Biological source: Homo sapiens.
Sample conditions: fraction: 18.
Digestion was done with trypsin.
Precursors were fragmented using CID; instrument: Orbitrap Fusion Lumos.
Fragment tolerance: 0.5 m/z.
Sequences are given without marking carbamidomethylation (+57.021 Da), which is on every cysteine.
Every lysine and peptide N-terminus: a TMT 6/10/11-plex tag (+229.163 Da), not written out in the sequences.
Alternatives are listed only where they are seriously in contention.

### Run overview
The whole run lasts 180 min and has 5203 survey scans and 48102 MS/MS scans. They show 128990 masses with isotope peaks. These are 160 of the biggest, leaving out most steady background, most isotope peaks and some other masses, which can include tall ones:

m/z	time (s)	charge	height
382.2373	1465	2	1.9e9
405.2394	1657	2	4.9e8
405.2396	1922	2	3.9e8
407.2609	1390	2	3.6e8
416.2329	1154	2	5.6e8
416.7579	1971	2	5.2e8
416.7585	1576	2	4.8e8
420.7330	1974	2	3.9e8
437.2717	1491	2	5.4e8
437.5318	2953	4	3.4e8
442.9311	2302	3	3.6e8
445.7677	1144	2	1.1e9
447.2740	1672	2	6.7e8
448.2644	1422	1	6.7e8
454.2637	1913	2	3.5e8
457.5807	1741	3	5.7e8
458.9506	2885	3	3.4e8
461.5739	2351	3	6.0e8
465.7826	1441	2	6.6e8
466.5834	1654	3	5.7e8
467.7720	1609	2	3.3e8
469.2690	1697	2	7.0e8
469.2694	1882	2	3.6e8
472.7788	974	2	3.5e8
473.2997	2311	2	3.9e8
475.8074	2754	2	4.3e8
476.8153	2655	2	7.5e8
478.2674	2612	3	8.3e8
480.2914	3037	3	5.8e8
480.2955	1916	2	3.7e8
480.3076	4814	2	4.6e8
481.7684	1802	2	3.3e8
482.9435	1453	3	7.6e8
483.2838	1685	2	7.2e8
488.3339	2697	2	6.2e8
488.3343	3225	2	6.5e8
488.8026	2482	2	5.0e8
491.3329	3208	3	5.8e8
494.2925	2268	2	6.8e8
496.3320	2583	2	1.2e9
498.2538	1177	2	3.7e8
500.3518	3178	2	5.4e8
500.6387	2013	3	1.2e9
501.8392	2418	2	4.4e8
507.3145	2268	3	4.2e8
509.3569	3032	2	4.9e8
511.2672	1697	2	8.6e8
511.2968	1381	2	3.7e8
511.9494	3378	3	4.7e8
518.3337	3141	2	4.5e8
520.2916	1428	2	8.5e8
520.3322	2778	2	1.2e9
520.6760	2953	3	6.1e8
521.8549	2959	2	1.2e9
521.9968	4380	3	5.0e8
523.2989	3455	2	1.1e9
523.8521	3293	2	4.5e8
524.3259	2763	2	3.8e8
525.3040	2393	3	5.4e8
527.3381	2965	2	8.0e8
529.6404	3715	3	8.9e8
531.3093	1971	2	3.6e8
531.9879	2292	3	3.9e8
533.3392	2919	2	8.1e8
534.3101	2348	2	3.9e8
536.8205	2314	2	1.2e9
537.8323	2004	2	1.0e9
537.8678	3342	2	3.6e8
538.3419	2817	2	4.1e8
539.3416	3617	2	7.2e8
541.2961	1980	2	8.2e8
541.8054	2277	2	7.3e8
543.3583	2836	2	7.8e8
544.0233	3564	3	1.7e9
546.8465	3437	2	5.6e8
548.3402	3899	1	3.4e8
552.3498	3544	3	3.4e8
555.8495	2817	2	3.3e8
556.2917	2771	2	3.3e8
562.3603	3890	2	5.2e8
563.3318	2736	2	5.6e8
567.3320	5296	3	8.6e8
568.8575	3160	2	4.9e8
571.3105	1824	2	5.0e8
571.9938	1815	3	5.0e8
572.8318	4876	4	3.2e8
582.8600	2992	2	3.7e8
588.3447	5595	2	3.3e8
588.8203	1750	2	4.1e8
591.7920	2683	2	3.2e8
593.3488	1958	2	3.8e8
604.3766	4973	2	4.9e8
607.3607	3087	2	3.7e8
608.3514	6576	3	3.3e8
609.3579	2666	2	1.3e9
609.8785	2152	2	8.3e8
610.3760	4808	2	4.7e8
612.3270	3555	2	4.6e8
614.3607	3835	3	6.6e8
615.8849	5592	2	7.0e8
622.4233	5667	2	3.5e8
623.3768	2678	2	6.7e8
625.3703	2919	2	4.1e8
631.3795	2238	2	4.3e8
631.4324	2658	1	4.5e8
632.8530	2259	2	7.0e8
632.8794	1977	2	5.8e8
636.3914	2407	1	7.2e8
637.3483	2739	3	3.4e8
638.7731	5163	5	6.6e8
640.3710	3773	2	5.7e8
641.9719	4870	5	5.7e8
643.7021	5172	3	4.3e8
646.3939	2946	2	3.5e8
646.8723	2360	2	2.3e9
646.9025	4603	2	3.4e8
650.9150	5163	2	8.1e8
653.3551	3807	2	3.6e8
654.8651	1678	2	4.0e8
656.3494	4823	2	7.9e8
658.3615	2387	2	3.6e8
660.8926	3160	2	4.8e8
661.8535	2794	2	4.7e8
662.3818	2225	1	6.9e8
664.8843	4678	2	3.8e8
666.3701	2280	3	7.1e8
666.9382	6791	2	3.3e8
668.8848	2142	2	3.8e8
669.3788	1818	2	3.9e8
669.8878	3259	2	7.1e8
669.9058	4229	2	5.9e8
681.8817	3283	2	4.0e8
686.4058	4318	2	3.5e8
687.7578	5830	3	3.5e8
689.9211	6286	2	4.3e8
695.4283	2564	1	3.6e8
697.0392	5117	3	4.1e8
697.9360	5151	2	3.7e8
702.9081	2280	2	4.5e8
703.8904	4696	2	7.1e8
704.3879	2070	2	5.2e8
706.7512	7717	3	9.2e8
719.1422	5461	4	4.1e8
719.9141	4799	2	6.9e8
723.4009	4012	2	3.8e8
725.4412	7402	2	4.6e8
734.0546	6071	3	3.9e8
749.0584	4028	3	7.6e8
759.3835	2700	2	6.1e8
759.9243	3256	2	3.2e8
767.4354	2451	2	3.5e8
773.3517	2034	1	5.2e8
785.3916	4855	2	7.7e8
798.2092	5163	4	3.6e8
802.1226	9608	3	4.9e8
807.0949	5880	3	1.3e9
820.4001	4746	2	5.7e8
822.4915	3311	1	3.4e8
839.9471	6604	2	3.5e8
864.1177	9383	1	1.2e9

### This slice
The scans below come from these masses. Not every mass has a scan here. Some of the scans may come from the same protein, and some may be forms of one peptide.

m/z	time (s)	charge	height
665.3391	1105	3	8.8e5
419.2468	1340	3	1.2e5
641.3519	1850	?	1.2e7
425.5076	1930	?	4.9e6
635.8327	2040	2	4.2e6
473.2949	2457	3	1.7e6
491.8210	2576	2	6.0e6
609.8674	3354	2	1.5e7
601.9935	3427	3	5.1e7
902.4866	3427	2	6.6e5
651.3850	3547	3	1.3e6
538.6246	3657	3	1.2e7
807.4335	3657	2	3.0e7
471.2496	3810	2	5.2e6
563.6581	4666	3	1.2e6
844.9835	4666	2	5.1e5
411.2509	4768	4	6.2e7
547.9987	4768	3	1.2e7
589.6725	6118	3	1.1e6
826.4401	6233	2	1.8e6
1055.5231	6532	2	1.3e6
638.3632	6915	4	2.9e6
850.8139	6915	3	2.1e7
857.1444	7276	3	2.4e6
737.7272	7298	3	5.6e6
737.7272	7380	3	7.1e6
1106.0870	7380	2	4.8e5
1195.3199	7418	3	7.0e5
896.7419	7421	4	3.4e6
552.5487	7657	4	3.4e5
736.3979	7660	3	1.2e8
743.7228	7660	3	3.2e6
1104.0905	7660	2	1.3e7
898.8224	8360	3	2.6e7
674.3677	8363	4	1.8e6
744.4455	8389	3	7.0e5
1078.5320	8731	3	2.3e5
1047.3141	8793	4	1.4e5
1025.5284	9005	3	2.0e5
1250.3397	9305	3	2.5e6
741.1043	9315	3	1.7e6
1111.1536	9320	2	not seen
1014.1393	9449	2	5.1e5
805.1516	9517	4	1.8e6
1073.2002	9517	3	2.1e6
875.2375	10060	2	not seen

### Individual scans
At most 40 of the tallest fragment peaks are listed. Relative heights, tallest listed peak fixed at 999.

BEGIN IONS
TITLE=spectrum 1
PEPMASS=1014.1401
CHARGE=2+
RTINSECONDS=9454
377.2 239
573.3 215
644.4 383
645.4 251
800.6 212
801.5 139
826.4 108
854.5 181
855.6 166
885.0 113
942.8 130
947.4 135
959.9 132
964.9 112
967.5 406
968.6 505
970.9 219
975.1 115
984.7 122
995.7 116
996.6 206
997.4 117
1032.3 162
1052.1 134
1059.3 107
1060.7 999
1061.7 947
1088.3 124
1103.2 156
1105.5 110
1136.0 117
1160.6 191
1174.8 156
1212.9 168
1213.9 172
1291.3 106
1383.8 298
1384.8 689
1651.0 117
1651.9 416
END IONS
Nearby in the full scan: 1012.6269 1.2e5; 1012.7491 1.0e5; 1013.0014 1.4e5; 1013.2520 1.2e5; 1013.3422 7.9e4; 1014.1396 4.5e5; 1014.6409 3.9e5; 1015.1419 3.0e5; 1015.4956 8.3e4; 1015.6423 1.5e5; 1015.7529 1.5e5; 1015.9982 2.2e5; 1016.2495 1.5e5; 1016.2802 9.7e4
Candidate: FPVAPLIPYPLITK (0.99)
From: RNA-binding protein 25 (RBM25, P49756)
Identified fragments: {"1060.7": "y7", "1651.9": "b13", "967.5": "b7", "644.4": "b4", "1383.8": "y10", "377.2": "b1", "573.3": "b3", "800.6": "y5", "854.5": "b6", "801.5": "y5 iso1", "1651.0": "y13", "826.4": "a6 or y13 2+"}

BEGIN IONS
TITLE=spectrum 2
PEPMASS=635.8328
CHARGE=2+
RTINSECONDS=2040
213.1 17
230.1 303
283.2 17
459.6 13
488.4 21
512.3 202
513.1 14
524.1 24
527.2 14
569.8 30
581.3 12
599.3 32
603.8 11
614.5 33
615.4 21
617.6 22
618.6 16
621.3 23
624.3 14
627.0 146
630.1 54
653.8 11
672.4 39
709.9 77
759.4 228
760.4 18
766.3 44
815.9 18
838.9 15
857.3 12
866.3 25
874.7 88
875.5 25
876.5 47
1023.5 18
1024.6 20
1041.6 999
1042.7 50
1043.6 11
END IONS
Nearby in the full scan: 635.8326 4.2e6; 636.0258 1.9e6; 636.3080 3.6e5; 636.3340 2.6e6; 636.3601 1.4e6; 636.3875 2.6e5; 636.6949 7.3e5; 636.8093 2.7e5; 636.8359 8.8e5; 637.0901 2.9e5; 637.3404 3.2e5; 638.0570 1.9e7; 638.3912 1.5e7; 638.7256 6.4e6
Candidate: LGASNSPGQPN (0.80) or anything else (0.20)
From: RNA-binding protein 25 (RBM25, P49756), if the peptide is right
Identified fragments: {"1041.6": "b9", "230.1": "y2", "759.4": "b6", "512.3": "y5", "627.0": "precursor-H2O 2+", "1042.7": "b9 iso1", "672.4": "b5", "599.3": "y6", "1023.5": "b9-H2O", "760.4": "b6 iso1", "581.3": "y6-H2O"}

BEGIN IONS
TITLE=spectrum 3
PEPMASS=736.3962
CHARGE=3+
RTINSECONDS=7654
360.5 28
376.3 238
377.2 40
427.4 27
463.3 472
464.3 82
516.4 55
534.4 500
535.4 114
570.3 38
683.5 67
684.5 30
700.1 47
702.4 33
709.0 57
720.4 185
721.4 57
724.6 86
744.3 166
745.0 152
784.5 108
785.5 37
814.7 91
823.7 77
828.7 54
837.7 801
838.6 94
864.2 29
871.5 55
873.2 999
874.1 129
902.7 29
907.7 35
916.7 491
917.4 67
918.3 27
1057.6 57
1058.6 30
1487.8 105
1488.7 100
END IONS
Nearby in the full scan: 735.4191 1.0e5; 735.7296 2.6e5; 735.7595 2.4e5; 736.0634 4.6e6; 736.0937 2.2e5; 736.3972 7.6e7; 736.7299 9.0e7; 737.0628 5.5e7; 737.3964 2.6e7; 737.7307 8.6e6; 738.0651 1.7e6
Candidate: VLQLTSWDEDAWASK (0.99)
From: Vinculin (VCL, P18206)
Identified fragments: {"873.2": "b13 2+", "837.7": "b12 2+", "534.4": "y3", "916.7": "b14 2+", "463.3": "y2", "376.3": "y1", "720.4": "y4", "744.3": "b11 2+", "535.4": "y3 iso1", "784.5": "b5", "1487.8": "b11", "1488.7": "b11 iso1", "464.3": "y2 iso1", "683.5": "b4", "709.0": "b10 2+", "721.4": "y4 iso1", "1057.6": "b7", "516.4": "y3-H2O", "871.5": "b6", "700.1": "b10-H2O 2+", "377.2": "y1 iso1", "570.3": "b3", "785.5": "b5 iso1", "907.7": "b14-H2O 2+", "702.4": "y4-H2O", "1058.6": "b7 iso1", "684.5": "b4 iso1", "864.2": "b13-H2O 2+"}

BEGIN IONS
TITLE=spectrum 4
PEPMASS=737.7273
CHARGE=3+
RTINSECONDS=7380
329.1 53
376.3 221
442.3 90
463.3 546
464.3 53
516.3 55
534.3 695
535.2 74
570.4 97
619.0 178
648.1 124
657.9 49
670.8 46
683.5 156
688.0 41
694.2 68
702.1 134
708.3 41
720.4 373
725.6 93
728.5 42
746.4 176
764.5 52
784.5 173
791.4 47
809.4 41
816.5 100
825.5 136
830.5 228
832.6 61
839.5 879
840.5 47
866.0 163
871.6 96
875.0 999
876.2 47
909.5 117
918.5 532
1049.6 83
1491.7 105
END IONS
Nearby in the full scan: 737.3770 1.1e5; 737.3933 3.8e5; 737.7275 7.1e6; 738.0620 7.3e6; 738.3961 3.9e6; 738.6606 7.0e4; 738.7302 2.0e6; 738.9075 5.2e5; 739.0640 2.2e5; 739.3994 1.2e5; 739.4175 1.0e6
Against scan 3, this peptide measures about 3.99 Da heavier. Recurring here: scan 3's b3, b4, b5, b6, y1, y2, y3 and y4. Moved by the same mass, divided by the ion's charge: scan 3's b11 to 1491.7, b11 2+ to 746.4, b12 2+ to 839.5, b13 2+ to 875.0, b14 2+ to 918.5.
Candidate: VLQLTSW[+3.9949]DEDAWASK (0.85) or anything else (0.15)
From: Vinculin (VCL, P18206)
Identified fragments: {"875.0": "b13 2+", "839.5": "b12 2+", "534.3": "y3", "463.3": "y2", "918.5": "b14 2+", "720.4": "y4", "830.5": "b12-H2O 2+", "376.3": "y1", "746.4": "b11 2+", "784.5": "b5", "866.0": "b13-H2O 2+", "683.5": "b4", "702.1": "b10-H2O 2+", "909.5": "b14-H2O 2+", "1491.7": "b11", "570.4": "b3", "871.6": "b6", "442.3": "b2", "535.2": "y3 iso1", "516.3": "y3-H2O", "329.1": "b1", "464.3": "y2 iso1", "791.4": "y5", "670.8": "y9 2+"}

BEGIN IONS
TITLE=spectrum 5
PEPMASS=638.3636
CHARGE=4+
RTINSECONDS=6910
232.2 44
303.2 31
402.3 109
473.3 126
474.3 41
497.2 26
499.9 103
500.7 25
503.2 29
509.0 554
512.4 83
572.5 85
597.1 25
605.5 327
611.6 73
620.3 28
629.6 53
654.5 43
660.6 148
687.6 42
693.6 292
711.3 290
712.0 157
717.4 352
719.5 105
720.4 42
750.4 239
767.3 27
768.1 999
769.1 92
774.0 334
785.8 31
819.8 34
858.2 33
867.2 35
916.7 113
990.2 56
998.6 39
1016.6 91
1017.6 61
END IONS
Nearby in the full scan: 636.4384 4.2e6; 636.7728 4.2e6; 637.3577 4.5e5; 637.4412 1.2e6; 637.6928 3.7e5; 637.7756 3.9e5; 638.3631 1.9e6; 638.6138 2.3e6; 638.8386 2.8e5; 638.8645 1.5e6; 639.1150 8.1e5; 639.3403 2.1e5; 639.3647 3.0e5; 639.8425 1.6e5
Candidate: IKAEYEGDGIPTVFVAVAGR (0.99)
From: Bifunctional phosphoribosylaminoimidazole carboxylase/phosphoribosylaminoimidazole succinocarboxamide synthetase (PAICS, P22234)
Identified fragments: {"768.1": "b10 2+", "509.0": "y10 2+", "711.3": "b9 2+", "473.3": "y5", "916.7": "b13 2+", "402.3": "y4", "719.5": "y7", "499.9": "y10-H2O 2+", "1016.6": "y10", "572.5": "y6", "1017.6": "y10 iso1", "990.2": "b14 2+", "232.2": "y2", "720.4": "y7 iso1", "474.3": "y5 iso1", "998.6": "y10-H2O", "867.2": "b12 2+", "858.2": "b12-H2O 2+", "303.2": "y3", "597.1": "b6 2+"}

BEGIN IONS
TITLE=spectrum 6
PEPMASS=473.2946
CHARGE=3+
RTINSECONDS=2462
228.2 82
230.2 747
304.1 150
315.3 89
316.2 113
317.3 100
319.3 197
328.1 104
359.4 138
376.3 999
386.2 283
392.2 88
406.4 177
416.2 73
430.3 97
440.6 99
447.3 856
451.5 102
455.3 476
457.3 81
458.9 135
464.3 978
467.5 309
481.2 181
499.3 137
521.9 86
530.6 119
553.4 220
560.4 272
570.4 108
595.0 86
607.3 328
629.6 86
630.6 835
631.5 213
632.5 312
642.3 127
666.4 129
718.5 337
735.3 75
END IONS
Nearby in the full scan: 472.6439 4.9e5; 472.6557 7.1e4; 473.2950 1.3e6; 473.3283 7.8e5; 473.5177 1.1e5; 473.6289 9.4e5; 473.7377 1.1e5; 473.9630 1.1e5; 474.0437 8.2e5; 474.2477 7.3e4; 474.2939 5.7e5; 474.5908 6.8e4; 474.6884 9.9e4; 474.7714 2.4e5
Candidate: RALIQCAK (0.99)
From: Vinculin (VCL, P18206)
Identified fragments: {"376.3": "y1", "447.3": "y2", "607.3": "y3", "467.5": "precursor-H2O 3+", "386.2": "b1", "553.4": "b3-NH3", "481.2": "y6 2+", "406.4": "b5 2+", "570.4": "b3", "430.3": "y2-NH3", "521.9": "b7 2+", "457.3": "b2", "735.3": "y4"}

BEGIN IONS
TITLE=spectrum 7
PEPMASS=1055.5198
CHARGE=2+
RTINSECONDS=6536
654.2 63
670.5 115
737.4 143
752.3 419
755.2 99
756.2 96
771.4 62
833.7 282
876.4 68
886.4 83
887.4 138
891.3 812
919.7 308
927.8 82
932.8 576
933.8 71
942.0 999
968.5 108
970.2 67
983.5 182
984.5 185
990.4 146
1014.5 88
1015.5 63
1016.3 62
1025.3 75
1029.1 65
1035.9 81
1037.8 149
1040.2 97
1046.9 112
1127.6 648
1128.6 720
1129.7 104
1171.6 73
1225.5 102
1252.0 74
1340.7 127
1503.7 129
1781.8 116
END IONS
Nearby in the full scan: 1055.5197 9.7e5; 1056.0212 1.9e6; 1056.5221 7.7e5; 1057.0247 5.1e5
Candidate: HYQLDQLPDYYDTPL (0.99)
From: PH domain leucine-rich repeat-containing protein phosphatase 1 (PHLPP1, O60346)
Identified fragments: {"891.3": "b12 2+", "1127.6": "b7", "752.3": "b10 2+", "833.7": "b11 2+", "983.5": "y8", "670.5": "b9 2+", "1014.5": "b6", "886.4": "y7 or b5", "1015.5": "b6 iso1"}

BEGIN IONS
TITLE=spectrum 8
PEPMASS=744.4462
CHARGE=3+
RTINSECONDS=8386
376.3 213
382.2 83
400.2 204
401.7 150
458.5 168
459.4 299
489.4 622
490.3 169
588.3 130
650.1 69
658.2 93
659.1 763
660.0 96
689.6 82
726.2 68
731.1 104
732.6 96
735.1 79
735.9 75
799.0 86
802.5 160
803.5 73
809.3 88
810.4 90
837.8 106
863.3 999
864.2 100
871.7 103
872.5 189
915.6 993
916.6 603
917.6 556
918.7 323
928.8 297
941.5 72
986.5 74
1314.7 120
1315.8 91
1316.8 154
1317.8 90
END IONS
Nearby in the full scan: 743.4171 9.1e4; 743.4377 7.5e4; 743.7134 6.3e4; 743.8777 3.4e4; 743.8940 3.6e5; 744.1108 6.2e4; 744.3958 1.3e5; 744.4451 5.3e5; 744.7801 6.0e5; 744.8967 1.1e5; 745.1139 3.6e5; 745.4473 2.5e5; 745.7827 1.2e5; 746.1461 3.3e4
Candidate: FILQAIPSSQPMTVLK (0.99)
From: ETS-related transcription factor Elf-1 (ELF1, P32519)
Identified fragments: {"863.3": "b14-H2O 2+", "915.6": "b6", "659.1": "y10 2+", "489.4": "y2", "916.6": "b6 iso1", "917.6": "y6", "918.7": "y6 iso1", "459.4": "y6 2+", "928.8": "b15 2+", "376.3": "y1", "872.5": "b14 2+", "458.5": "b6 2+", "802.5": "b5", "1316.8": "y10", "401.7": "b5 2+ or y5-H2O 2+", "588.3": "y3", "1314.7": "b10", "871.7": "y14 2+", "658.2": "b10 2+", "1315.8": "b10 iso1", "1317.8": "y10 iso1", "689.6": "y4", "650.1": "y10-H2O 2+"}

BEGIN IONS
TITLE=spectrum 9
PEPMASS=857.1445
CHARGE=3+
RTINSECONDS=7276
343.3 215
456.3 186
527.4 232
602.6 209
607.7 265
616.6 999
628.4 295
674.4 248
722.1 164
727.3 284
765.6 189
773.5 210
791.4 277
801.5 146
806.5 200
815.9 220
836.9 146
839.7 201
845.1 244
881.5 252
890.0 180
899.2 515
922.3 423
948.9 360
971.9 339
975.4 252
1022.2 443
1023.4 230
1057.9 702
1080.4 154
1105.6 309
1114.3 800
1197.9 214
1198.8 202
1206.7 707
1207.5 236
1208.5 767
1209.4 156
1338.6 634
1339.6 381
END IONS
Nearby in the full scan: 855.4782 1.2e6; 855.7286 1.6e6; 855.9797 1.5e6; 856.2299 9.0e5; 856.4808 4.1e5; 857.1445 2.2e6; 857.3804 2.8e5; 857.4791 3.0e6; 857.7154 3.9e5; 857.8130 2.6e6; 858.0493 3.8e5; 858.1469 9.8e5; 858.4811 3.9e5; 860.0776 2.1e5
Candidate: LLAFVTKPNSALESCSFAR (0.99)
From: Ran GTPase-activating protein 1 (RANGAP1, P46060)
Identified fragments: {"616.6": "b7 2+", "1114.3": "y18 2+", "1057.9": "y17 2+", "1338.6": "y12", "899.2": "y14 2+", "1022.2": "y16 2+", "922.3": "b13 2+", "1339.6": "y12 iso1", "948.9": "y15 2+", "727.3": "y6", "674.4": "b4", "527.4": "b3", "343.3": "b1", "773.5": "b5", "765.6": "b10 2+", "456.3": "b2", "890.0": "y14-H2O 2+", "722.1": "b9 2+", "1080.4": "b16-H2O 2+"}

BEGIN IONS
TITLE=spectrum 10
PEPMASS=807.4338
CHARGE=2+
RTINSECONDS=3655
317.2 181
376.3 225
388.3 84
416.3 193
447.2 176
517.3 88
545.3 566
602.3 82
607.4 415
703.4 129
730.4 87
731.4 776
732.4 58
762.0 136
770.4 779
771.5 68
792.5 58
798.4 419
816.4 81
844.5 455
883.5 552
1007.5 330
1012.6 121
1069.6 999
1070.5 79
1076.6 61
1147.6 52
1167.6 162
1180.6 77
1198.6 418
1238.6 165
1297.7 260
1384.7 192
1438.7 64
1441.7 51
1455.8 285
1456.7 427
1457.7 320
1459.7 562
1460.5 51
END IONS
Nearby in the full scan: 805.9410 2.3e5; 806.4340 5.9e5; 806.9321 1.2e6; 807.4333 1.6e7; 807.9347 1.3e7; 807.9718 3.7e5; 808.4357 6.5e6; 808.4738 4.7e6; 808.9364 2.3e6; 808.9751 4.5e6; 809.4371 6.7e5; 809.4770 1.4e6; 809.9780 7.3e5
Candidate: SVEGEIYCAK (0.99)
From: Protein FAM83A (FAM83A, Q86UY5)
Identified fragments: {"1069.6": "y7", "770.4": "y4", "731.4": "b5", "545.3": "b3", "883.5": "y5", "844.5": "b6", "798.4": "precursor-H2O 2+", "1198.6": "y8", "607.4": "y3", "1007.5": "b7", "1297.7": "y9", "376.3": "y1", "416.3": "b2", "317.2": "b1", "447.2": "y2", "1238.6": "b9", "1167.6": "b8", "703.4": "a5", "1012.6": "y6", "517.3": "a3", "388.3": "a2", "602.3": "b4", "816.4": "a6", "1070.5": "y7 iso1", "1180.6": "y8-H2O", "771.5": "y4 iso1", "732.4": "b5 iso1"}

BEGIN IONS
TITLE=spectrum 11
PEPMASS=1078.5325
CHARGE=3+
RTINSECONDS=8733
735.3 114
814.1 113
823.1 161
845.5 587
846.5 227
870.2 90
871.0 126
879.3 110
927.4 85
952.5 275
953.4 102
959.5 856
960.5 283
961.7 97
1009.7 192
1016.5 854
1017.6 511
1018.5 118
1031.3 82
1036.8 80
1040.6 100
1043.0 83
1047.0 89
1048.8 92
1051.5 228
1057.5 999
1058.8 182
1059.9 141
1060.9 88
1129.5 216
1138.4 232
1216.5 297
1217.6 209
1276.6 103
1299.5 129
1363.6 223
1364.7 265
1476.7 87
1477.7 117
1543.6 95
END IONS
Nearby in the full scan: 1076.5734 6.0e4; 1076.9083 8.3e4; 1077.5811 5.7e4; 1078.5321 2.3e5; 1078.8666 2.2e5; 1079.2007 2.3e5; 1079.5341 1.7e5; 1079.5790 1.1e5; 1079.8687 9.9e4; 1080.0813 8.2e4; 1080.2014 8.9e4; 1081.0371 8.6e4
Candidate: ATENTVNPCPDDTLISFLPLAHM[+15.9949]FER (0.90)
From: Long-chain-fatty-acid--CoA ligase 1 (ACSL1, P33121)
Identified fragments: {"959.5": "b7", "1016.5": "y8", "845.5": "b6", "1017.6": "y8 iso1", "1216.5": "b9", "960.5": "b7 iso1", "1138.4": "y19 2+", "846.5": "b6 iso1", "1363.6": "y11", "1129.5": "y9", "1217.6": "b9 iso1", "1009.7": "y17 2+", "823.1": "b13 2+", "735.3": "y5", "814.1": "b13-H2O 2+", "879.3": "b14 2+", "1276.6": "y10", "1543.6": "b12", "1476.7": "y12"}

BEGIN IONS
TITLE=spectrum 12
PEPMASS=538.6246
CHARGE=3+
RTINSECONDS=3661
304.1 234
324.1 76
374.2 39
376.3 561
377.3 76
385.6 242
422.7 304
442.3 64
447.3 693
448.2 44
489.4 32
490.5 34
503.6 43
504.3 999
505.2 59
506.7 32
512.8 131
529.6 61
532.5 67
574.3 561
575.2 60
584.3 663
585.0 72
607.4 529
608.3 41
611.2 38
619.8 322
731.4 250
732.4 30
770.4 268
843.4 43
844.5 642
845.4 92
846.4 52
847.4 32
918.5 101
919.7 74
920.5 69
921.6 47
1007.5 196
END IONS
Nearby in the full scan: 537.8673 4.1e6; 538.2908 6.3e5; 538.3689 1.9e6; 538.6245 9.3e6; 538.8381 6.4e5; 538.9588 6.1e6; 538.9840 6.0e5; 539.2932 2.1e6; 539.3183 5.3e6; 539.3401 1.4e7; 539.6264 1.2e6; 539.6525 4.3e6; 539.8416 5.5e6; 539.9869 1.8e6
The same neutral mass as scan 10, in a different charge state and at about the same time. Shared peaks include that scan's b5, b6, b7, y1, y2, y3 and y4.
Candidate: SVEGEIYCAK (0.99)
From: Protein FAM83A (FAM83A, Q86UY5)
Identified fragments: {"504.3": "b7 2+", "447.3": "y2", "584.3": "b8 2+", "844.5": "b6", "574.3": "a4", "376.3": "y1", "607.4": "y3", "619.8": "b9 2+", "422.7": "b6 2+", "770.4": "y4", "731.4": "b5", "385.6": "y4 2+", "304.1": "y3 2+", "1007.5": "b7", "845.4": "b6 iso1", "377.3": "y1 iso1", "442.3": "y5 2+", "448.2": "y2 iso1", "608.3": "y3 iso1", "732.4": "b5 iso1"}

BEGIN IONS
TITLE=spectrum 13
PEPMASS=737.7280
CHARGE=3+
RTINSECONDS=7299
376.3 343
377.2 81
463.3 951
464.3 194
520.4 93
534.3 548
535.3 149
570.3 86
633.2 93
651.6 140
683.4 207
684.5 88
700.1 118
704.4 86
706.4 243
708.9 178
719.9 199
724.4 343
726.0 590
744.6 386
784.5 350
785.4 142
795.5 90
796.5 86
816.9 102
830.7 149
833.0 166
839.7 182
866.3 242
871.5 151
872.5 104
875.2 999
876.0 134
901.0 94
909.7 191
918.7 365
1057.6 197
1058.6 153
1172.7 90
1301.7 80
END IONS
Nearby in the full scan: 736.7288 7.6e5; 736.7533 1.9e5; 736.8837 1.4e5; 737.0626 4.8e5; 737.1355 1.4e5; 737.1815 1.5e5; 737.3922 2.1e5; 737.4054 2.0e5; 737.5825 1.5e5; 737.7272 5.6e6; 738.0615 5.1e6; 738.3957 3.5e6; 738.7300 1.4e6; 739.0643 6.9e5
Same precursor as scan 4. A modification may sit on another residue here, which would move the fragments between the two sites. Recurring here: that scan's b5, b6, b12 2+, b13 2+, b14 2+, y1, y2 and y3.
Candidate: VLQLTSWDEDAW[+3.9949]ASK (0.90)
From: Vinculin (VCL, P18206)
Identified fragments: {"875.2": "b13 2+", "463.3": "y2", "534.3": "y3", "744.6": "b11 2+", "918.7": "b14 2+", "784.5": "b5", "724.4": "y4", "376.3": "y1", "706.4": "y4-H2O", "683.4": "b4", "1057.6": "b7", "464.3": "y2 iso1", "909.7": "b14-H2O 2+", "839.7": "b12 2+", "708.9": "b10 2+", "1058.6": "b7 iso1", "871.5": "b6", "535.3": "y3 iso1", "785.4": "b5 iso1", "651.6": "b9 2+", "700.1": "b10-H2O 2+", "872.5": "b6 iso1", "520.4": "y7 2+ or b7-H2O 2+", "1172.7": "b8", "795.5": "y5", "684.5": "b4 iso1", "570.3": "b3", "377.2": "y1 iso1", "1301.7": "b9"}

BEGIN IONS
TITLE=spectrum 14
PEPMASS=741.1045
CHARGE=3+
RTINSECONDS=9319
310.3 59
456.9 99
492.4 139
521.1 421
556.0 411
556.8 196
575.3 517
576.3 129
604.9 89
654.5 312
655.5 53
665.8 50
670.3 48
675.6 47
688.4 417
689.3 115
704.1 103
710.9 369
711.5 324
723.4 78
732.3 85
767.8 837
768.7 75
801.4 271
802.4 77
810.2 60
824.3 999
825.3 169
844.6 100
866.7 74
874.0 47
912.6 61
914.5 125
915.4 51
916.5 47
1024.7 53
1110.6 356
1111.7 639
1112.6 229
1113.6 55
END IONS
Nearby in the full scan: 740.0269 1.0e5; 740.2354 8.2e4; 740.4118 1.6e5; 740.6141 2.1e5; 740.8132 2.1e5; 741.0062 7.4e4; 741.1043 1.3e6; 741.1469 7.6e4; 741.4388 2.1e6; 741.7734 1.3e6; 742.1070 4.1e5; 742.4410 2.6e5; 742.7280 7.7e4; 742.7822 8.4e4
Candidate: VLLDIEAGAPVLLIPESSR (0.90)
From: Intermembrane lipid transfer protein VPS13D (VPS13D, Q5THJ4)
Identified fragments: {"824.3": "b14 2+", "767.8": "b13 2+", "1111.7": "b9", "575.3": "y5", "688.4": "y6", "556.0": "y10 2+", "710.9": "b12 2+", "1110.6": "y10", "654.5": "b11 2+", "801.4": "y7", "1112.6": "b9 iso1", "492.4": "b7 2+", "576.3": "y5 iso1", "914.5": "y8", "689.3": "y6 iso1", "456.9": "b6 2+", "604.9": "b10 2+", "802.4": "y7 iso1", "912.6": "b6", "915.4": "y8 iso1"}

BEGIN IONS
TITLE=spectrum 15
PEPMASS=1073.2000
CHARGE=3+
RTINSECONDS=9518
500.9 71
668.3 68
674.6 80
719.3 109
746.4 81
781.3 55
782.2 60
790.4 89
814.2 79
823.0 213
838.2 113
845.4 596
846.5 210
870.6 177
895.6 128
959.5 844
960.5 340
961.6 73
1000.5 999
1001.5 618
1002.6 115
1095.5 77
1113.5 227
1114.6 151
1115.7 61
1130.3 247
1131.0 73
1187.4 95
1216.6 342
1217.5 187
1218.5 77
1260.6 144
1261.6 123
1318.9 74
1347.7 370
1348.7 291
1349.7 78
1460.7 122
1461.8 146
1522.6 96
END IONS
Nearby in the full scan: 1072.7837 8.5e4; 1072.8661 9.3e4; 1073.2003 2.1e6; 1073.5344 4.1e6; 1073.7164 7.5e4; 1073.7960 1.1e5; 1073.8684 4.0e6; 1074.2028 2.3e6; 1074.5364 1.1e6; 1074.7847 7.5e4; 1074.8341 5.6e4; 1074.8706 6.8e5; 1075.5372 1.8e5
Compared with scan 11, the neutral mass is about 16.00 Da lighter. Shared peaks include that scan's b6, b7, b9 and b13 2+. Moved by the same mass: scan 11's y5 to 719.3, y8 to 1000.5, y9 to 1113.5, y10 to 1260.6, y11 to 1347.7.
Candidate: ATENTVNPCPDDTLISFLPLAHMFER (0.99)
From: Long-chain-fatty-acid--CoA ligase 1 (ACSL1, P33121)
Identified fragments: {"1000.5": "y8", "959.5": "b7", "845.4": "b6", "1347.7": "y11", "1216.6": "b9", "960.5": "b7 iso1", "1348.7": "y11 iso1", "1130.3": "y19 2+", "1113.5": "y9", "823.0": "b13 2+", "846.5": "b6 iso1", "1217.5": "b9 iso1", "870.6": "b14-H2O 2+", "1114.6": "y9 iso1", "1260.6": "y10", "895.6": "y15 2+", "1261.6": "y10 iso1", "1460.7": "y12", "838.2": "y14 2+", "719.3": "y5", "1522.6": "b25 2+", "1187.4": "y20 2+", "790.4": "y6", "746.4": "b5", "674.6": "y11 2+", "1095.5": "y9-H2O", "1318.9": "b22 2+", "500.9": "y8 2+", "668.3": "y17 3+"}

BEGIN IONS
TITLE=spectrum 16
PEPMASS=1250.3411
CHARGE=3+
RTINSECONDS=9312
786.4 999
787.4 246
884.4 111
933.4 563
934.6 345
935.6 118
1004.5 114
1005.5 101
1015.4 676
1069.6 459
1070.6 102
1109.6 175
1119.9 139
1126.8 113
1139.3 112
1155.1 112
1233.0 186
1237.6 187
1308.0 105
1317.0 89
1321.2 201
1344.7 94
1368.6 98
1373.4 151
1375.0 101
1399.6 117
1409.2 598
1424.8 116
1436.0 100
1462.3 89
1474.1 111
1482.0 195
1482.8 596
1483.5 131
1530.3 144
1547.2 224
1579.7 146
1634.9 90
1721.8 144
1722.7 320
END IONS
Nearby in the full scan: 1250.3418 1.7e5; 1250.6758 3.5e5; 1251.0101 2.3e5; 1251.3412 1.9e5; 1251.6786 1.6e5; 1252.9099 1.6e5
Candidate: ILDPNTGEPAPVLSSPPPADVSTFLAFPSPEK (0.60) or anything else (0.40)
From: Ran GTPase-activating protein 1 (RANGAP1, P46060), if the peptide is right
Identified fragments: {"786.4": "y5", "1015.4": "y17 2+", "1409.2": "b26 2+", "1482.8": "b27 2+", "933.4": "y6", "1069.6": "b8", "934.6": "y6 iso1", "787.4": "y5 iso1", "1237.6": "b10", "1373.4": "b25 2+", "1424.8": "y26-H2O 2+", "1004.5": "y7", "1070.6": "b8 iso1", "1317.0": "b24 2+"}

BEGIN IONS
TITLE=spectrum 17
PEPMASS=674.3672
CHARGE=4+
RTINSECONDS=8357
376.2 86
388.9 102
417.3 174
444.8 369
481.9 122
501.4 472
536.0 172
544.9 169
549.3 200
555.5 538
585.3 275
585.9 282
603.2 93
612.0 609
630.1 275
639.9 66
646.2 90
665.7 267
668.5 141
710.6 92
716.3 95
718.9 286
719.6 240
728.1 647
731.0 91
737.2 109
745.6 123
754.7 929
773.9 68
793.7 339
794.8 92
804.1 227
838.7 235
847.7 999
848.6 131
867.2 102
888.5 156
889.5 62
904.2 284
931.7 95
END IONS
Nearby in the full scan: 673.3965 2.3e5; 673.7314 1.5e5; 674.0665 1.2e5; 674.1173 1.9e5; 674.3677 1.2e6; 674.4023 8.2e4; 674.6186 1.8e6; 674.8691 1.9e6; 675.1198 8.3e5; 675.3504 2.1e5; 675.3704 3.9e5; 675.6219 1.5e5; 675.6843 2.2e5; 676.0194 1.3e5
Candidate: GFDPNQLSVATLLFEGDREK (0.99)
From: Alkyldihydroxyacetonephosphate synthase, peroxisomal (AGPS, O00116)
Identified fragments: {"847.7": "y13 2+", "754.7": "y11 2+ or y18 3+", "728.1": "b12-H2O 2+", "612.0": "y8 2+", "555.5": "y7 2+", "501.4": "b7 2+", "444.8": "b6 2+", "793.7": "b13 2+", "718.9": "y10 2+", "904.2": "y14 2+", "630.1": "b10 2+", "804.1": "y12 2+", "549.3": "b3", "888.5": "b6", "668.5": "y9 2+", "481.9": "y6 2+", "737.2": "b12 2+", "867.2": "b14 2+", "388.9": "y4 2+", "716.3": "y17 3+", "931.7": "b15 2+", "646.2": "b4 or y15 3+", "376.2": "y1", "639.9": "y15-H2O 3+", "889.5": "b6 iso1"}

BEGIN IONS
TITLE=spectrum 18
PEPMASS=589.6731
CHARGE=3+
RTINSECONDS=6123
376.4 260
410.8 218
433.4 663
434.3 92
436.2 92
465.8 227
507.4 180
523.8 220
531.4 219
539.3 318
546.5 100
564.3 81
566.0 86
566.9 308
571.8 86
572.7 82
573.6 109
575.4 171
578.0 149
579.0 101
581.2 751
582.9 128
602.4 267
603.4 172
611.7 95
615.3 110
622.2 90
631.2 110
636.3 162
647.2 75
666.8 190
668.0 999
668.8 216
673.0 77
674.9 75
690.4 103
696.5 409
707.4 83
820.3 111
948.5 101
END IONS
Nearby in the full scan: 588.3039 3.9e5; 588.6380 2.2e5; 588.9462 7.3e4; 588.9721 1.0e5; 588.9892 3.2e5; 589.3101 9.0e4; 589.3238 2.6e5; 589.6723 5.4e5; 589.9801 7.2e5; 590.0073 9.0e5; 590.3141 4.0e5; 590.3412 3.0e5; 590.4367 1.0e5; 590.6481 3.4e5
Candidate: TEGGVSGFISGLGK (0.90)
From: Intermembrane lipid transfer protein VPS13D (VPS13D, Q5THJ4)
Identified fragments: {"668.0": "b12 2+", "433.4": "y2", "696.5": "b13 2+", "539.3": "b9 2+", "602.4": "b11-H2O 2+", "376.4": "y1", "582.9": "b10 2+", "690.4": "y5", "546.5": "y3", "611.7": "b11 2+", "434.3": "y2 iso1"}

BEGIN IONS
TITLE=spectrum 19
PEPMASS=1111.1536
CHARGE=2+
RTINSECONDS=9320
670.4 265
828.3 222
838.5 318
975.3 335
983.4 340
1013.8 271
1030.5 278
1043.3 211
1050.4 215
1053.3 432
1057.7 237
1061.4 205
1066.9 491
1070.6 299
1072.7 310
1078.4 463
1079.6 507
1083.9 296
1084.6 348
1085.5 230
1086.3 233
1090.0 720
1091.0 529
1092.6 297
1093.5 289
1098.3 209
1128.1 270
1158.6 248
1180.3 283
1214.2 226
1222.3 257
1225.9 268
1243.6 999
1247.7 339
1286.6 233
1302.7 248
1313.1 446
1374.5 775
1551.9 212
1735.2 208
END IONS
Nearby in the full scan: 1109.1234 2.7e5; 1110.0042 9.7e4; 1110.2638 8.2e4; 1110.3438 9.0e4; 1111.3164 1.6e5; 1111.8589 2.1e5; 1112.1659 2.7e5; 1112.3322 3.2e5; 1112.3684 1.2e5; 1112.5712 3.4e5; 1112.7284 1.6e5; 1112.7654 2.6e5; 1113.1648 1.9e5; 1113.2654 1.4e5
Candidate: VLLDIEAGAPVLLIPESSR (0.60) or KAVLCVVMESIRTTR (0.05) or anything else (0.35)
From: Intermembrane lipid transfer protein VPS13D (VPS13D, Q5THJ4), if the peptide is right
Identified fragments (best match): {"983.4": "b7", "1092.6": "y10-H2O", "1013.8": "y9", "670.4": "b4", "1551.9": "y15"}

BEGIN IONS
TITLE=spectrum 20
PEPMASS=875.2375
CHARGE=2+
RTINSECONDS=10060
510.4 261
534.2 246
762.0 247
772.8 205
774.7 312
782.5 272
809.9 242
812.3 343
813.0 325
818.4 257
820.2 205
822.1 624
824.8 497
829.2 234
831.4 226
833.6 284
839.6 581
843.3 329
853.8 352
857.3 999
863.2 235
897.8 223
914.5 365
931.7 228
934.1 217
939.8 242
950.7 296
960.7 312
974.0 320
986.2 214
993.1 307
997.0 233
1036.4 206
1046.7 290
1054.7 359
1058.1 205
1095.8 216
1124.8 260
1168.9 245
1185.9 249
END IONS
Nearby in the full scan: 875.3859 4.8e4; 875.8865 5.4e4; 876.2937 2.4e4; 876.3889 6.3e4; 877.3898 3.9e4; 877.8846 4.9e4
Candidate: unassigned

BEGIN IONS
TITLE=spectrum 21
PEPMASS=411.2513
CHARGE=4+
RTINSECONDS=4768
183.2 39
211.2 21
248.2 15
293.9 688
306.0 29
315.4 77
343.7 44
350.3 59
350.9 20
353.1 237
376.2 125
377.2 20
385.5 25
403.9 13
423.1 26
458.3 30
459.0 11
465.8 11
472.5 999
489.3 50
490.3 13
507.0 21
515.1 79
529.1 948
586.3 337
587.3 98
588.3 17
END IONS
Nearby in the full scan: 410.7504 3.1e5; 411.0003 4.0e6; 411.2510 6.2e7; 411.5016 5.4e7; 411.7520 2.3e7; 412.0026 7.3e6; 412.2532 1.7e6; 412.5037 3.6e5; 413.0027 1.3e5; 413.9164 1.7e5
Candidate: GAVELEN[+0.9840]LPLK (0.90)
From: Intermembrane lipid transfer protein VPS13D (VPS13D, Q5THJ4)
Identified fragments: {"472.5": "y6 2+ or b7 2+", "529.1": "y7 2+ or b8 2+", "293.9": "y3 2+ or b4 2+", "586.3": "y3 or b4", "376.2": "y1", "489.3": "y2", "377.2": "y1 iso1", "490.3": "y2 iso1"}

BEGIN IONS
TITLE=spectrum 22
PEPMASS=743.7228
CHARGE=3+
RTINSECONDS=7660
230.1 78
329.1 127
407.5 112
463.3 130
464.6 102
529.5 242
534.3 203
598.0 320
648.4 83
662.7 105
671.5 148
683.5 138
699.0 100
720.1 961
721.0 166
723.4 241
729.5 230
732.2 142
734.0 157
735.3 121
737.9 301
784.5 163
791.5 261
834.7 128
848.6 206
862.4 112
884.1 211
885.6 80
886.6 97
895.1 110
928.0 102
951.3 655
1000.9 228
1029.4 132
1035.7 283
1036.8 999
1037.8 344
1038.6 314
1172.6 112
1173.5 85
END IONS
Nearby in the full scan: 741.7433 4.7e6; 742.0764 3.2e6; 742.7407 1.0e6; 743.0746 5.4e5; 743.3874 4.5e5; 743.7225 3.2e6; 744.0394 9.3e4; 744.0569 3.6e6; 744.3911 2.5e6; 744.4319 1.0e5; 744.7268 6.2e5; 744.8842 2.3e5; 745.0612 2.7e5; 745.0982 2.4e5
Relative to scan 3, the neutral mass is about 21.98 Da heavier. Shared peaks include that scan's b4, b5, y2 and y3. Moved by the same mass, divided by the ion's charge: that scan's b10 2+ to 720.1, b12 2+ to 848.6, b13 2+ to 884.1.
Candidate: VLQLTSWDEDAWASK plus a sodium ion in place of a proton (+21.982 Da), site not determined (0.90)
From: Vinculin (VCL, P18206)
Identified fragments: {"720.1": "b10 2+", "951.3": "y14 2+", "737.9": "precursor-H2O 3+", "791.5": "y5", "529.5": "b7 2+ or y7 2+", "723.4": "y10 2+", "884.1": "b13 2+", "848.6": "b12 2+", "534.3": "y3", "784.5": "b5", "683.5": "b4", "463.3": "y2", "329.1": "b1", "1172.6": "y8", "1173.5": "y8 iso1", "885.6": "y13-H2O 2+"}

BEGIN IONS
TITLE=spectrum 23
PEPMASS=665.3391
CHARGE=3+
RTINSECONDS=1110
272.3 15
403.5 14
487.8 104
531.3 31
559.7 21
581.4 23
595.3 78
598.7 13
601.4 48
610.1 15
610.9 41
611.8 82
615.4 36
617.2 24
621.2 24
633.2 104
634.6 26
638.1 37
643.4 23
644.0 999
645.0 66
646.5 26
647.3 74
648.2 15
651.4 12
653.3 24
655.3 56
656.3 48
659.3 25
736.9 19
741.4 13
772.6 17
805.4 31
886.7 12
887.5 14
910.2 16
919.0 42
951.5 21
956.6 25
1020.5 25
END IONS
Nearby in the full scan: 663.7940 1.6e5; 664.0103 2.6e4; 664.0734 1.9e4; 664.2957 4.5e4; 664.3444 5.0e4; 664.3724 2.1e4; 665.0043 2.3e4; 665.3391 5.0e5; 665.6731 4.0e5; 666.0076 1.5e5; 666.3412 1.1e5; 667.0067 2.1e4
Candidate: KGSQDSGAPGEAM[+15.9949]ER (0.99)
From: Regulator of nonsense transcripts 3A (UPF3A, Q9H1J1)
Identified fragments: {"644.0": "b9 2+", "487.8": "b5 2+", "633.2": "y5-H2O", "595.3": "b8 2+", "531.3": "b6 2+", "805.4": "y7", "1020.5": "y10", "956.6": "b5-H2O"}

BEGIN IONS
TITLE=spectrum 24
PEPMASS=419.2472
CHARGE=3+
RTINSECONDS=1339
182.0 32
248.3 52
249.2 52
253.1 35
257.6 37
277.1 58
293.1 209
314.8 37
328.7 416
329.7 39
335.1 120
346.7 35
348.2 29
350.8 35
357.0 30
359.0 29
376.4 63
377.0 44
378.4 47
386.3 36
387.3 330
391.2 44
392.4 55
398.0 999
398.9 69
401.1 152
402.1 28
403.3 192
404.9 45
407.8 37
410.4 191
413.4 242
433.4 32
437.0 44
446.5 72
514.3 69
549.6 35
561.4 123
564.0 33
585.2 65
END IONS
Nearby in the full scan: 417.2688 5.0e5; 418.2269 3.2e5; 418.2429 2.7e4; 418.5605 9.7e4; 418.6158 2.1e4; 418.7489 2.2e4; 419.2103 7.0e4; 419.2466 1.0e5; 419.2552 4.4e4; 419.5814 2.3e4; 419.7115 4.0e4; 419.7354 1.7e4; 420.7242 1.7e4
Candidate: no confident match

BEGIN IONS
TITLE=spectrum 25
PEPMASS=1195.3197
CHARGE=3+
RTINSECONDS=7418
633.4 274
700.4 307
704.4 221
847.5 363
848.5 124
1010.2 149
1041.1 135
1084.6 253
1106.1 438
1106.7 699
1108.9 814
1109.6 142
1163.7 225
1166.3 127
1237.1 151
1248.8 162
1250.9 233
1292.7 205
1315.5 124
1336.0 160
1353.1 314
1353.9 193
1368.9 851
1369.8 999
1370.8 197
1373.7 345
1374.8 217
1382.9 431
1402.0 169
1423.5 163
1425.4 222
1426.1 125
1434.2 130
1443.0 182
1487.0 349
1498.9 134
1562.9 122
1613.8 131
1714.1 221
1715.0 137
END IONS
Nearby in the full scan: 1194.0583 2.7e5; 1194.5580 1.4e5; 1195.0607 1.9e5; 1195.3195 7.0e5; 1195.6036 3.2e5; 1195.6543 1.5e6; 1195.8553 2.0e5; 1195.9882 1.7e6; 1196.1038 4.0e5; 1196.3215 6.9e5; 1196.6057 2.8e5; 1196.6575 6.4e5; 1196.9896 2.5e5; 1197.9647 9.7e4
Candidate: TLQQFPGGSIDLQKEDNGIGILTLNNPSR (0.90)
From: Ethylmalonyl-CoA decarboxylase (ECHDC1, Q9NTX5)
Identified fragments: {"1368.9": "y13", "1108.9": "b16 2+", "1106.1": "y18 2+", "847.5": "b5", "1373.7": "b11", "700.4": "y6 or b4", "1084.6": "y10", "1250.9": "b19 2+", "1163.7": "y19 2+", "1374.8": "b11 iso1", "1443.0": "b23 2+ or y25 2+", "1336.0": "b21 2+", "1041.1": "y17-NH3 2+ or y17-H2O 2+", "1613.8": "b26 2+", "848.5": "b5 iso1"}

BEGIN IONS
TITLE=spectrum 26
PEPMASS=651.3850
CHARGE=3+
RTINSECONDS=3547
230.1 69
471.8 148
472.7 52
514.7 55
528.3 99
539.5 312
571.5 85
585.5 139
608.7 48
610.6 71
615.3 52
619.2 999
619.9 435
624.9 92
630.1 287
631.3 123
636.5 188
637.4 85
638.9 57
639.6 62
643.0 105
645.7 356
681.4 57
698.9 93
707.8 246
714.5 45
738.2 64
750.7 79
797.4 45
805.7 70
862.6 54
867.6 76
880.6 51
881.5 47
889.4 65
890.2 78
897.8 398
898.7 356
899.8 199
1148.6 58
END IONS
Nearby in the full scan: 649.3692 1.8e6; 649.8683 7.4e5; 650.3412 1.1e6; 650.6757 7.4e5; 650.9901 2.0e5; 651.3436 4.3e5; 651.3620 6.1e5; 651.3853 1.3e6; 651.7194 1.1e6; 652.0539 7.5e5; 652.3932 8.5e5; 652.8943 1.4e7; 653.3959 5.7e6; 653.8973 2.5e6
Candidate: LKNQLNEDYK (0.95)
From: Ubiquitin carboxyl-terminal hydrolase 48 (USP48, Q86UV5)
Identified fragments: {"645.7": "precursor-H2O 3+", "539.5": "y2", "707.8": "b8 2+", "636.5": "y3-H2O", "471.8": "b4 2+", "585.5": "b6 2+", "528.3": "b5 2+", "637.4": "y3-H2O iso1", "805.7": "y9 2+"}

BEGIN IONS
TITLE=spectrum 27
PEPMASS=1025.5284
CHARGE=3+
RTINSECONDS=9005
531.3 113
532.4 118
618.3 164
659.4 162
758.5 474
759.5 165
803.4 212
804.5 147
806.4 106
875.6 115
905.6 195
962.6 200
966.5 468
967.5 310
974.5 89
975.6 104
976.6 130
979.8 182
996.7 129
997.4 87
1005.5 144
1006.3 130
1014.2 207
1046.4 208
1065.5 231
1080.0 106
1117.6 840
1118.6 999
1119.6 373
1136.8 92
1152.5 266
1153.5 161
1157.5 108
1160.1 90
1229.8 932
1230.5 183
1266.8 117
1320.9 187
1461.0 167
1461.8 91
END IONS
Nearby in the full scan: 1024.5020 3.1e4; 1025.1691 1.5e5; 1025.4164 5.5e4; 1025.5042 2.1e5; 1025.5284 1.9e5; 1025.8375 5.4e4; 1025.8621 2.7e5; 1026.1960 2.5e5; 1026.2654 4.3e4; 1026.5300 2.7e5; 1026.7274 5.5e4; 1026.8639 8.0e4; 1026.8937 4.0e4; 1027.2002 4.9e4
Candidate: LISSQPYVPVEFADFSVYNASLENR (0.90)
From: Kinesin-like protein KIF13A (KIF13A, Q9H1H9)
Identified fragments: {"1117.6": "b8", "758.5": "b5", "966.5": "y8", "967.5": "y8 iso1", "1152.5": "y10", "1065.5": "y9", "803.4": "y7", "979.8": "y17 2+", "759.5": "b5 iso1", "618.3": "y5", "1153.5": "y10 iso1", "1005.5": "b16 2+", "996.7": "b16-H2O 2+", "1266.8": "y22 2+", "531.3": "y4", "1136.8": "b18 2+"}

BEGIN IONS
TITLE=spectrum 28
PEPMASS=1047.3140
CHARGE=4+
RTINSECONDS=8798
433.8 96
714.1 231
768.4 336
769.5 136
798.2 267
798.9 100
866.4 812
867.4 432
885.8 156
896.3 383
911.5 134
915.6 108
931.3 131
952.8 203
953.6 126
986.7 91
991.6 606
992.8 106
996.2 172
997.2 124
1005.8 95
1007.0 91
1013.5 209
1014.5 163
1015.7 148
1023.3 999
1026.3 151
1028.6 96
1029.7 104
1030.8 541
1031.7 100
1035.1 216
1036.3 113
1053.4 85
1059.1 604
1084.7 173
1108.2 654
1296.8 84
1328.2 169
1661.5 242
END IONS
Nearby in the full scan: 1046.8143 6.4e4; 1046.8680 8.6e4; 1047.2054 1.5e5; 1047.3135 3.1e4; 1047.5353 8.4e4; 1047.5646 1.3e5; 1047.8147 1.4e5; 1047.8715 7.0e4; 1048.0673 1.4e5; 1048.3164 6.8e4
Candidate: KILDPNTGEPAPVLSSPPPADVSTFLAFPS[+79.9663]PEK (0.85) or anything else (0.15)
From: Ran GTPase-activating protein 1 (RANGAP1, P46060)
Identified fragments: {"866.4": "y5", "1030.8": "b16-H2O 2+", "867.4": "y5 iso1", "896.3": "b13 2+", "768.4": "y5-H3PO4", "798.2": "b11 2+", "714.1": "b9 2+", "1013.5": "y6", "952.8": "b14 2+", "1084.7": "y7", "996.2": "b15 2+", "1328.2": "b22 2+", "1014.5": "y6 iso1", "915.6": "y6-H3PO4", "433.8": "y5 2+", "986.7": "y7-H3PO4", "1296.8": "y22 2+"}

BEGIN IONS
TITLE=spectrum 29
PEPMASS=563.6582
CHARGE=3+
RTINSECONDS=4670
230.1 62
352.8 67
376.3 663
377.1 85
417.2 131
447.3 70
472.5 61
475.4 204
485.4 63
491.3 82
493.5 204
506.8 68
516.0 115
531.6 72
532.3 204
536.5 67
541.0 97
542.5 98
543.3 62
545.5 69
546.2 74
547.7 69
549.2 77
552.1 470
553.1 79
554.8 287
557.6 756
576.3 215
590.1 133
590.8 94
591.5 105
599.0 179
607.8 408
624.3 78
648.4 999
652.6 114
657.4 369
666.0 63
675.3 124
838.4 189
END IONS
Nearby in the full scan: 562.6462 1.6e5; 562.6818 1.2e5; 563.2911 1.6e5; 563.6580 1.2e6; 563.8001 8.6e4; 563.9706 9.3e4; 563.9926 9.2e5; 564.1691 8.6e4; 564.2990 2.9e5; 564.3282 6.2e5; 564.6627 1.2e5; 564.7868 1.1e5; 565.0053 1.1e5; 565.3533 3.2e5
Candidate: SSATVYFQTVK (0.99)
From: Protein FAM83A (FAM83A, Q86UY5)
Identified fragments: {"648.4": "b10-H2O 2+", "557.6": "y7 2+ or b8 2+", "376.3": "y1", "607.8": "y8 2+ or b9 2+", "657.4": "b10 2+", "576.3": "y3 or b4", "493.5": "b7 2+", "475.4": "y2", "838.4": "b6", "599.0": "b9-H2O 2+ or y8-H2O 2+", "675.3": "b5", "377.1": "y1 iso1", "447.3": "a3", "352.8": "y4 2+"}

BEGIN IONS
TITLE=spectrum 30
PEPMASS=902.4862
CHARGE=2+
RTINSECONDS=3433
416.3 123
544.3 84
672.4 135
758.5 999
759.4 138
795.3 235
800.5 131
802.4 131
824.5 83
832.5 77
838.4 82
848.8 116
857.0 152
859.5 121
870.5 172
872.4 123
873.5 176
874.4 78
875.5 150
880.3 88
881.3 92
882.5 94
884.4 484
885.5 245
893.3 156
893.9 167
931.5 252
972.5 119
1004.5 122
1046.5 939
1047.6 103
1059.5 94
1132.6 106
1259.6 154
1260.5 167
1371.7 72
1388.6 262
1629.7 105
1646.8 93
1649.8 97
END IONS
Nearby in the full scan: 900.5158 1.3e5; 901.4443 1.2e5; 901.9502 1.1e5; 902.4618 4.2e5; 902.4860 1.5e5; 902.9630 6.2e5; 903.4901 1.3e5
Candidate: IAELCDDPKER (0.90)
From: Vinculin (VCL, P18206)
Identified fragments: {"758.5": "y4", "1046.5": "b7", "931.5": "b6", "873.5": "y5", "893.3": "precursor-H2O 2+", "759.4": "y4 iso1", "1629.7": "b10", "1047.6": "b7 iso1", "874.4": "y5 iso1"}

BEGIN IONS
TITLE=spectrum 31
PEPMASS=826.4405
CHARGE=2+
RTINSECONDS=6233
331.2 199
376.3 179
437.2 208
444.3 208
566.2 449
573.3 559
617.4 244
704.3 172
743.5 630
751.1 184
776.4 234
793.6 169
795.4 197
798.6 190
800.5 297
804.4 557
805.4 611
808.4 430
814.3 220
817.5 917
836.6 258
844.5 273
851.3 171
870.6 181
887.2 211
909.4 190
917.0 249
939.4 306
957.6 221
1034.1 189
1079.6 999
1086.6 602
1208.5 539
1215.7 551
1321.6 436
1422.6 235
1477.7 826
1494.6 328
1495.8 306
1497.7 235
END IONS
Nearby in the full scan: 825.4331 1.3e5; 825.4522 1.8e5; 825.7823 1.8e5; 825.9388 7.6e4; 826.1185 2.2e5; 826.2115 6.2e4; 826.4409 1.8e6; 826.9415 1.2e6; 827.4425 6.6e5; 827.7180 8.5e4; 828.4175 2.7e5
Candidate: TIEGITLEEFDR (0.99)
From: tRNA (cytosine(38)-C(5))-methyltransferase (TRDMT1, O14717)
Identified fragments: {"1079.6": "y9", "817.5": "precursor-H2O 2+", "1477.7": "b11", "743.5": "b5", "1086.6": "b8", "573.3": "b3", "1215.7": "b9", "1208.5": "y10", "566.2": "y4", "1321.6": "y11", "808.4": "y6", "844.5": "b6", "957.6": "b7", "437.2": "y3", "444.3": "b2", "331.2": "b1", "909.4": "y7"}

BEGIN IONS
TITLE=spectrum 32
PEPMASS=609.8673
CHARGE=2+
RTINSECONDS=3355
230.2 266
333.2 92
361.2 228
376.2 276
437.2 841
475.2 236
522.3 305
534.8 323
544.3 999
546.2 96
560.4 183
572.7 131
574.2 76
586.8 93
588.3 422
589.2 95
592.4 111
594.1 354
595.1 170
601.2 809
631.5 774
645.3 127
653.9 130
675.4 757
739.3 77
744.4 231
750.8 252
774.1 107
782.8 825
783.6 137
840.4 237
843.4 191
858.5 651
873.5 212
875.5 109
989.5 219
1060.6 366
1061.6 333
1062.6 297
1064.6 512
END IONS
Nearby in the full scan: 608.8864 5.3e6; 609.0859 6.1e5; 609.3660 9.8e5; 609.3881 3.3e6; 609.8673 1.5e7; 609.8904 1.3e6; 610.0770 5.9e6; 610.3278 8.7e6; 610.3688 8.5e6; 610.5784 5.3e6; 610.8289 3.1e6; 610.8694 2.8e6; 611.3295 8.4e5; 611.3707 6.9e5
Candidate: MNLSPAK (0.99)
From: Serine protease FAM111B (FAM111B, Q6SJ93)
Identified fragments: {"544.3": "y3", "601.2": "precursor-H2O 2+", "631.5": "y4", "675.4": "b4", "858.5": "y6", "588.3": "b3", "376.2": "y1", "840.4": "y6-H2O", "475.2": "b2", "744.4": "y5", "361.2": "b1", "843.4": "b6", "560.4": "a3", "589.2": "b3 iso1", "333.2": "a1"}

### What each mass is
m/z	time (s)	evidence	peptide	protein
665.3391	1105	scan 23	KGSQDSGAPGEAM[+15.9949]ER	UPF3A
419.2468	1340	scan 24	unassigned	-
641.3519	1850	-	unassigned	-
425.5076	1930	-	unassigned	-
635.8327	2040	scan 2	LGASNSPGQPN (uncertain)	RBM25, if the peptide is right
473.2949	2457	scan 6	RALIQCAK	VCL
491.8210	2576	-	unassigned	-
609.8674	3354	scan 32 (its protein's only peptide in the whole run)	MNLSPAK	FAM111B (rests on one peptide)
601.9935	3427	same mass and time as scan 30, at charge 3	IAELCDDPKER	VCL
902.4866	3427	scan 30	IAELCDDPKER	VCL
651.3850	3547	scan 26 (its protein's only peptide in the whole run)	LKNQLNEDYK	USP48 (rests on one peptide)
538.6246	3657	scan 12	SVEGEIYCAK	FAM83A
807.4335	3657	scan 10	SVEGEIYCAK	FAM83A
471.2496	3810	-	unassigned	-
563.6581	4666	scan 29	SSATVYFQTVK	FAM83A
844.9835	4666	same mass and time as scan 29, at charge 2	SSATVYFQTVK	FAM83A
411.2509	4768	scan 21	GAVELEN[+0.9840]LPLK	VPS13D
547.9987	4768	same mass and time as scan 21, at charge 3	GAVELEN[+0.9840]LPLK	VPS13D
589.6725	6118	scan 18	TEGGVSGFISGLGK	VPS13D
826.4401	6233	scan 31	TIEGITLEEFDR	TRDMT1
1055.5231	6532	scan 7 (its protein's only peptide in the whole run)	HYQLDQLPDYYDTPL	PHLPP1 (rests on one peptide)
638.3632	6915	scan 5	IKAEYEGDGIPTVFVAVAGR	PAICS
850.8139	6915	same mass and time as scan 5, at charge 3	IKAEYEGDGIPTVFVAVAGR	PAICS
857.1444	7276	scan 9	LLAFVTKPNSALESCSFAR	RANGAP1
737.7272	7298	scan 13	VLQLTSWDEDAW[+3.9949]ASK	VCL
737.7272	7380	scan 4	VLQLTSW[+3.9949]DEDAWASK	VCL
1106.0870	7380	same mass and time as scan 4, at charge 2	VLQLTSW[+3.9949]DEDAWASK	VCL
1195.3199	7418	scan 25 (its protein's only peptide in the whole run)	TLQQFPGGSIDLQKEDNGIGILTLNNPSR	ECHDC1 (rests on one peptide)
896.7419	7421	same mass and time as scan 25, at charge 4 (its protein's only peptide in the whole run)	TLQQFPGGSIDLQKEDNGIGILTLNNPSR	ECHDC1 (rests on one peptide)
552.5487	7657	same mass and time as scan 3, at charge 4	VLQLTSWDEDAWASK	VCL
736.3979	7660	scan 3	VLQLTSWDEDAWASK	VCL
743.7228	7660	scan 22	VLQLTSWDEDAWASK + a sodium ion in place of a proton (+21.982 Da) (site open)	VCL
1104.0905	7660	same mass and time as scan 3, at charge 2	VLQLTSWDEDAWASK	VCL
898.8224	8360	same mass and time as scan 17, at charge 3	GFDPNQLSVATLLFEGDREK	AGPS
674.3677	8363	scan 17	GFDPNQLSVATLLFEGDREK	AGPS
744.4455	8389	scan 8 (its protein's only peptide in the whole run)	FILQAIPSSQPMTVLK	ELF1 (rests on one peptide)
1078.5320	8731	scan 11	ATENTVNPCPDDTLISFLPLAHM[+15.9949]FER	ACSL1
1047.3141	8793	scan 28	KILDPNTGEPAPVLSSPPPADVSTFLAFPS[+79.9663]PEK	RANGAP1
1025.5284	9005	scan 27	LISSQPYVPVEFADFSVYNASLENR	KIF13A
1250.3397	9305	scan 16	ILDPNTGEPAPVLSSPPPADVSTFLAFPSPEK (uncertain)	RANGAP1, if the peptide is right
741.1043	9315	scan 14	VLLDIEAGAPVLLIPESSR	VPS13D
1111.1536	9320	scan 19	VLLDIEAGAPVLLIPESSR (uncertain)	VPS13D, if the peptide is right
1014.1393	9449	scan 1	FPVAPLIPYPLITK	RBM25
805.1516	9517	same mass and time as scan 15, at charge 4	ATENTVNPCPDDTLISFLPLAHMFER	ACSL1
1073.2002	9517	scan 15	ATENTVNPCPDDTLISFLPLAHMFER	ACSL1
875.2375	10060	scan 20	unassigned	-

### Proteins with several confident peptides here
- Scans 3, 4, 6, 13, 22 and 30: 3 peptides of Vinculin (VCL, P18206). These scans cover residues 247-261, 418-428 and 1013-1020 of its 1134 residues.
- Scans 9 and 28: 2 peptides of Ran GTPase-activating protein 1 (RANGAP1, P46060). These scans cover residues 413-445 and 559-577 of its 587 residues. Scan 16 may belong here too.
- Scans 10, 12 and 29: 2 peptides of Protein FAM83A (FAM83A, Q86UY5). These scans cover residues 133-143 and 222-231 of its 434 residues.
- Scans 14, 18 and 21: 3 peptides of Intermembrane lipid transfer protein VPS13D (VPS13D, Q5THJ4). These scans cover residues 33-43, 2022-2040 and 4174-4187 of its 4388 residues. Scan 19 may belong here too.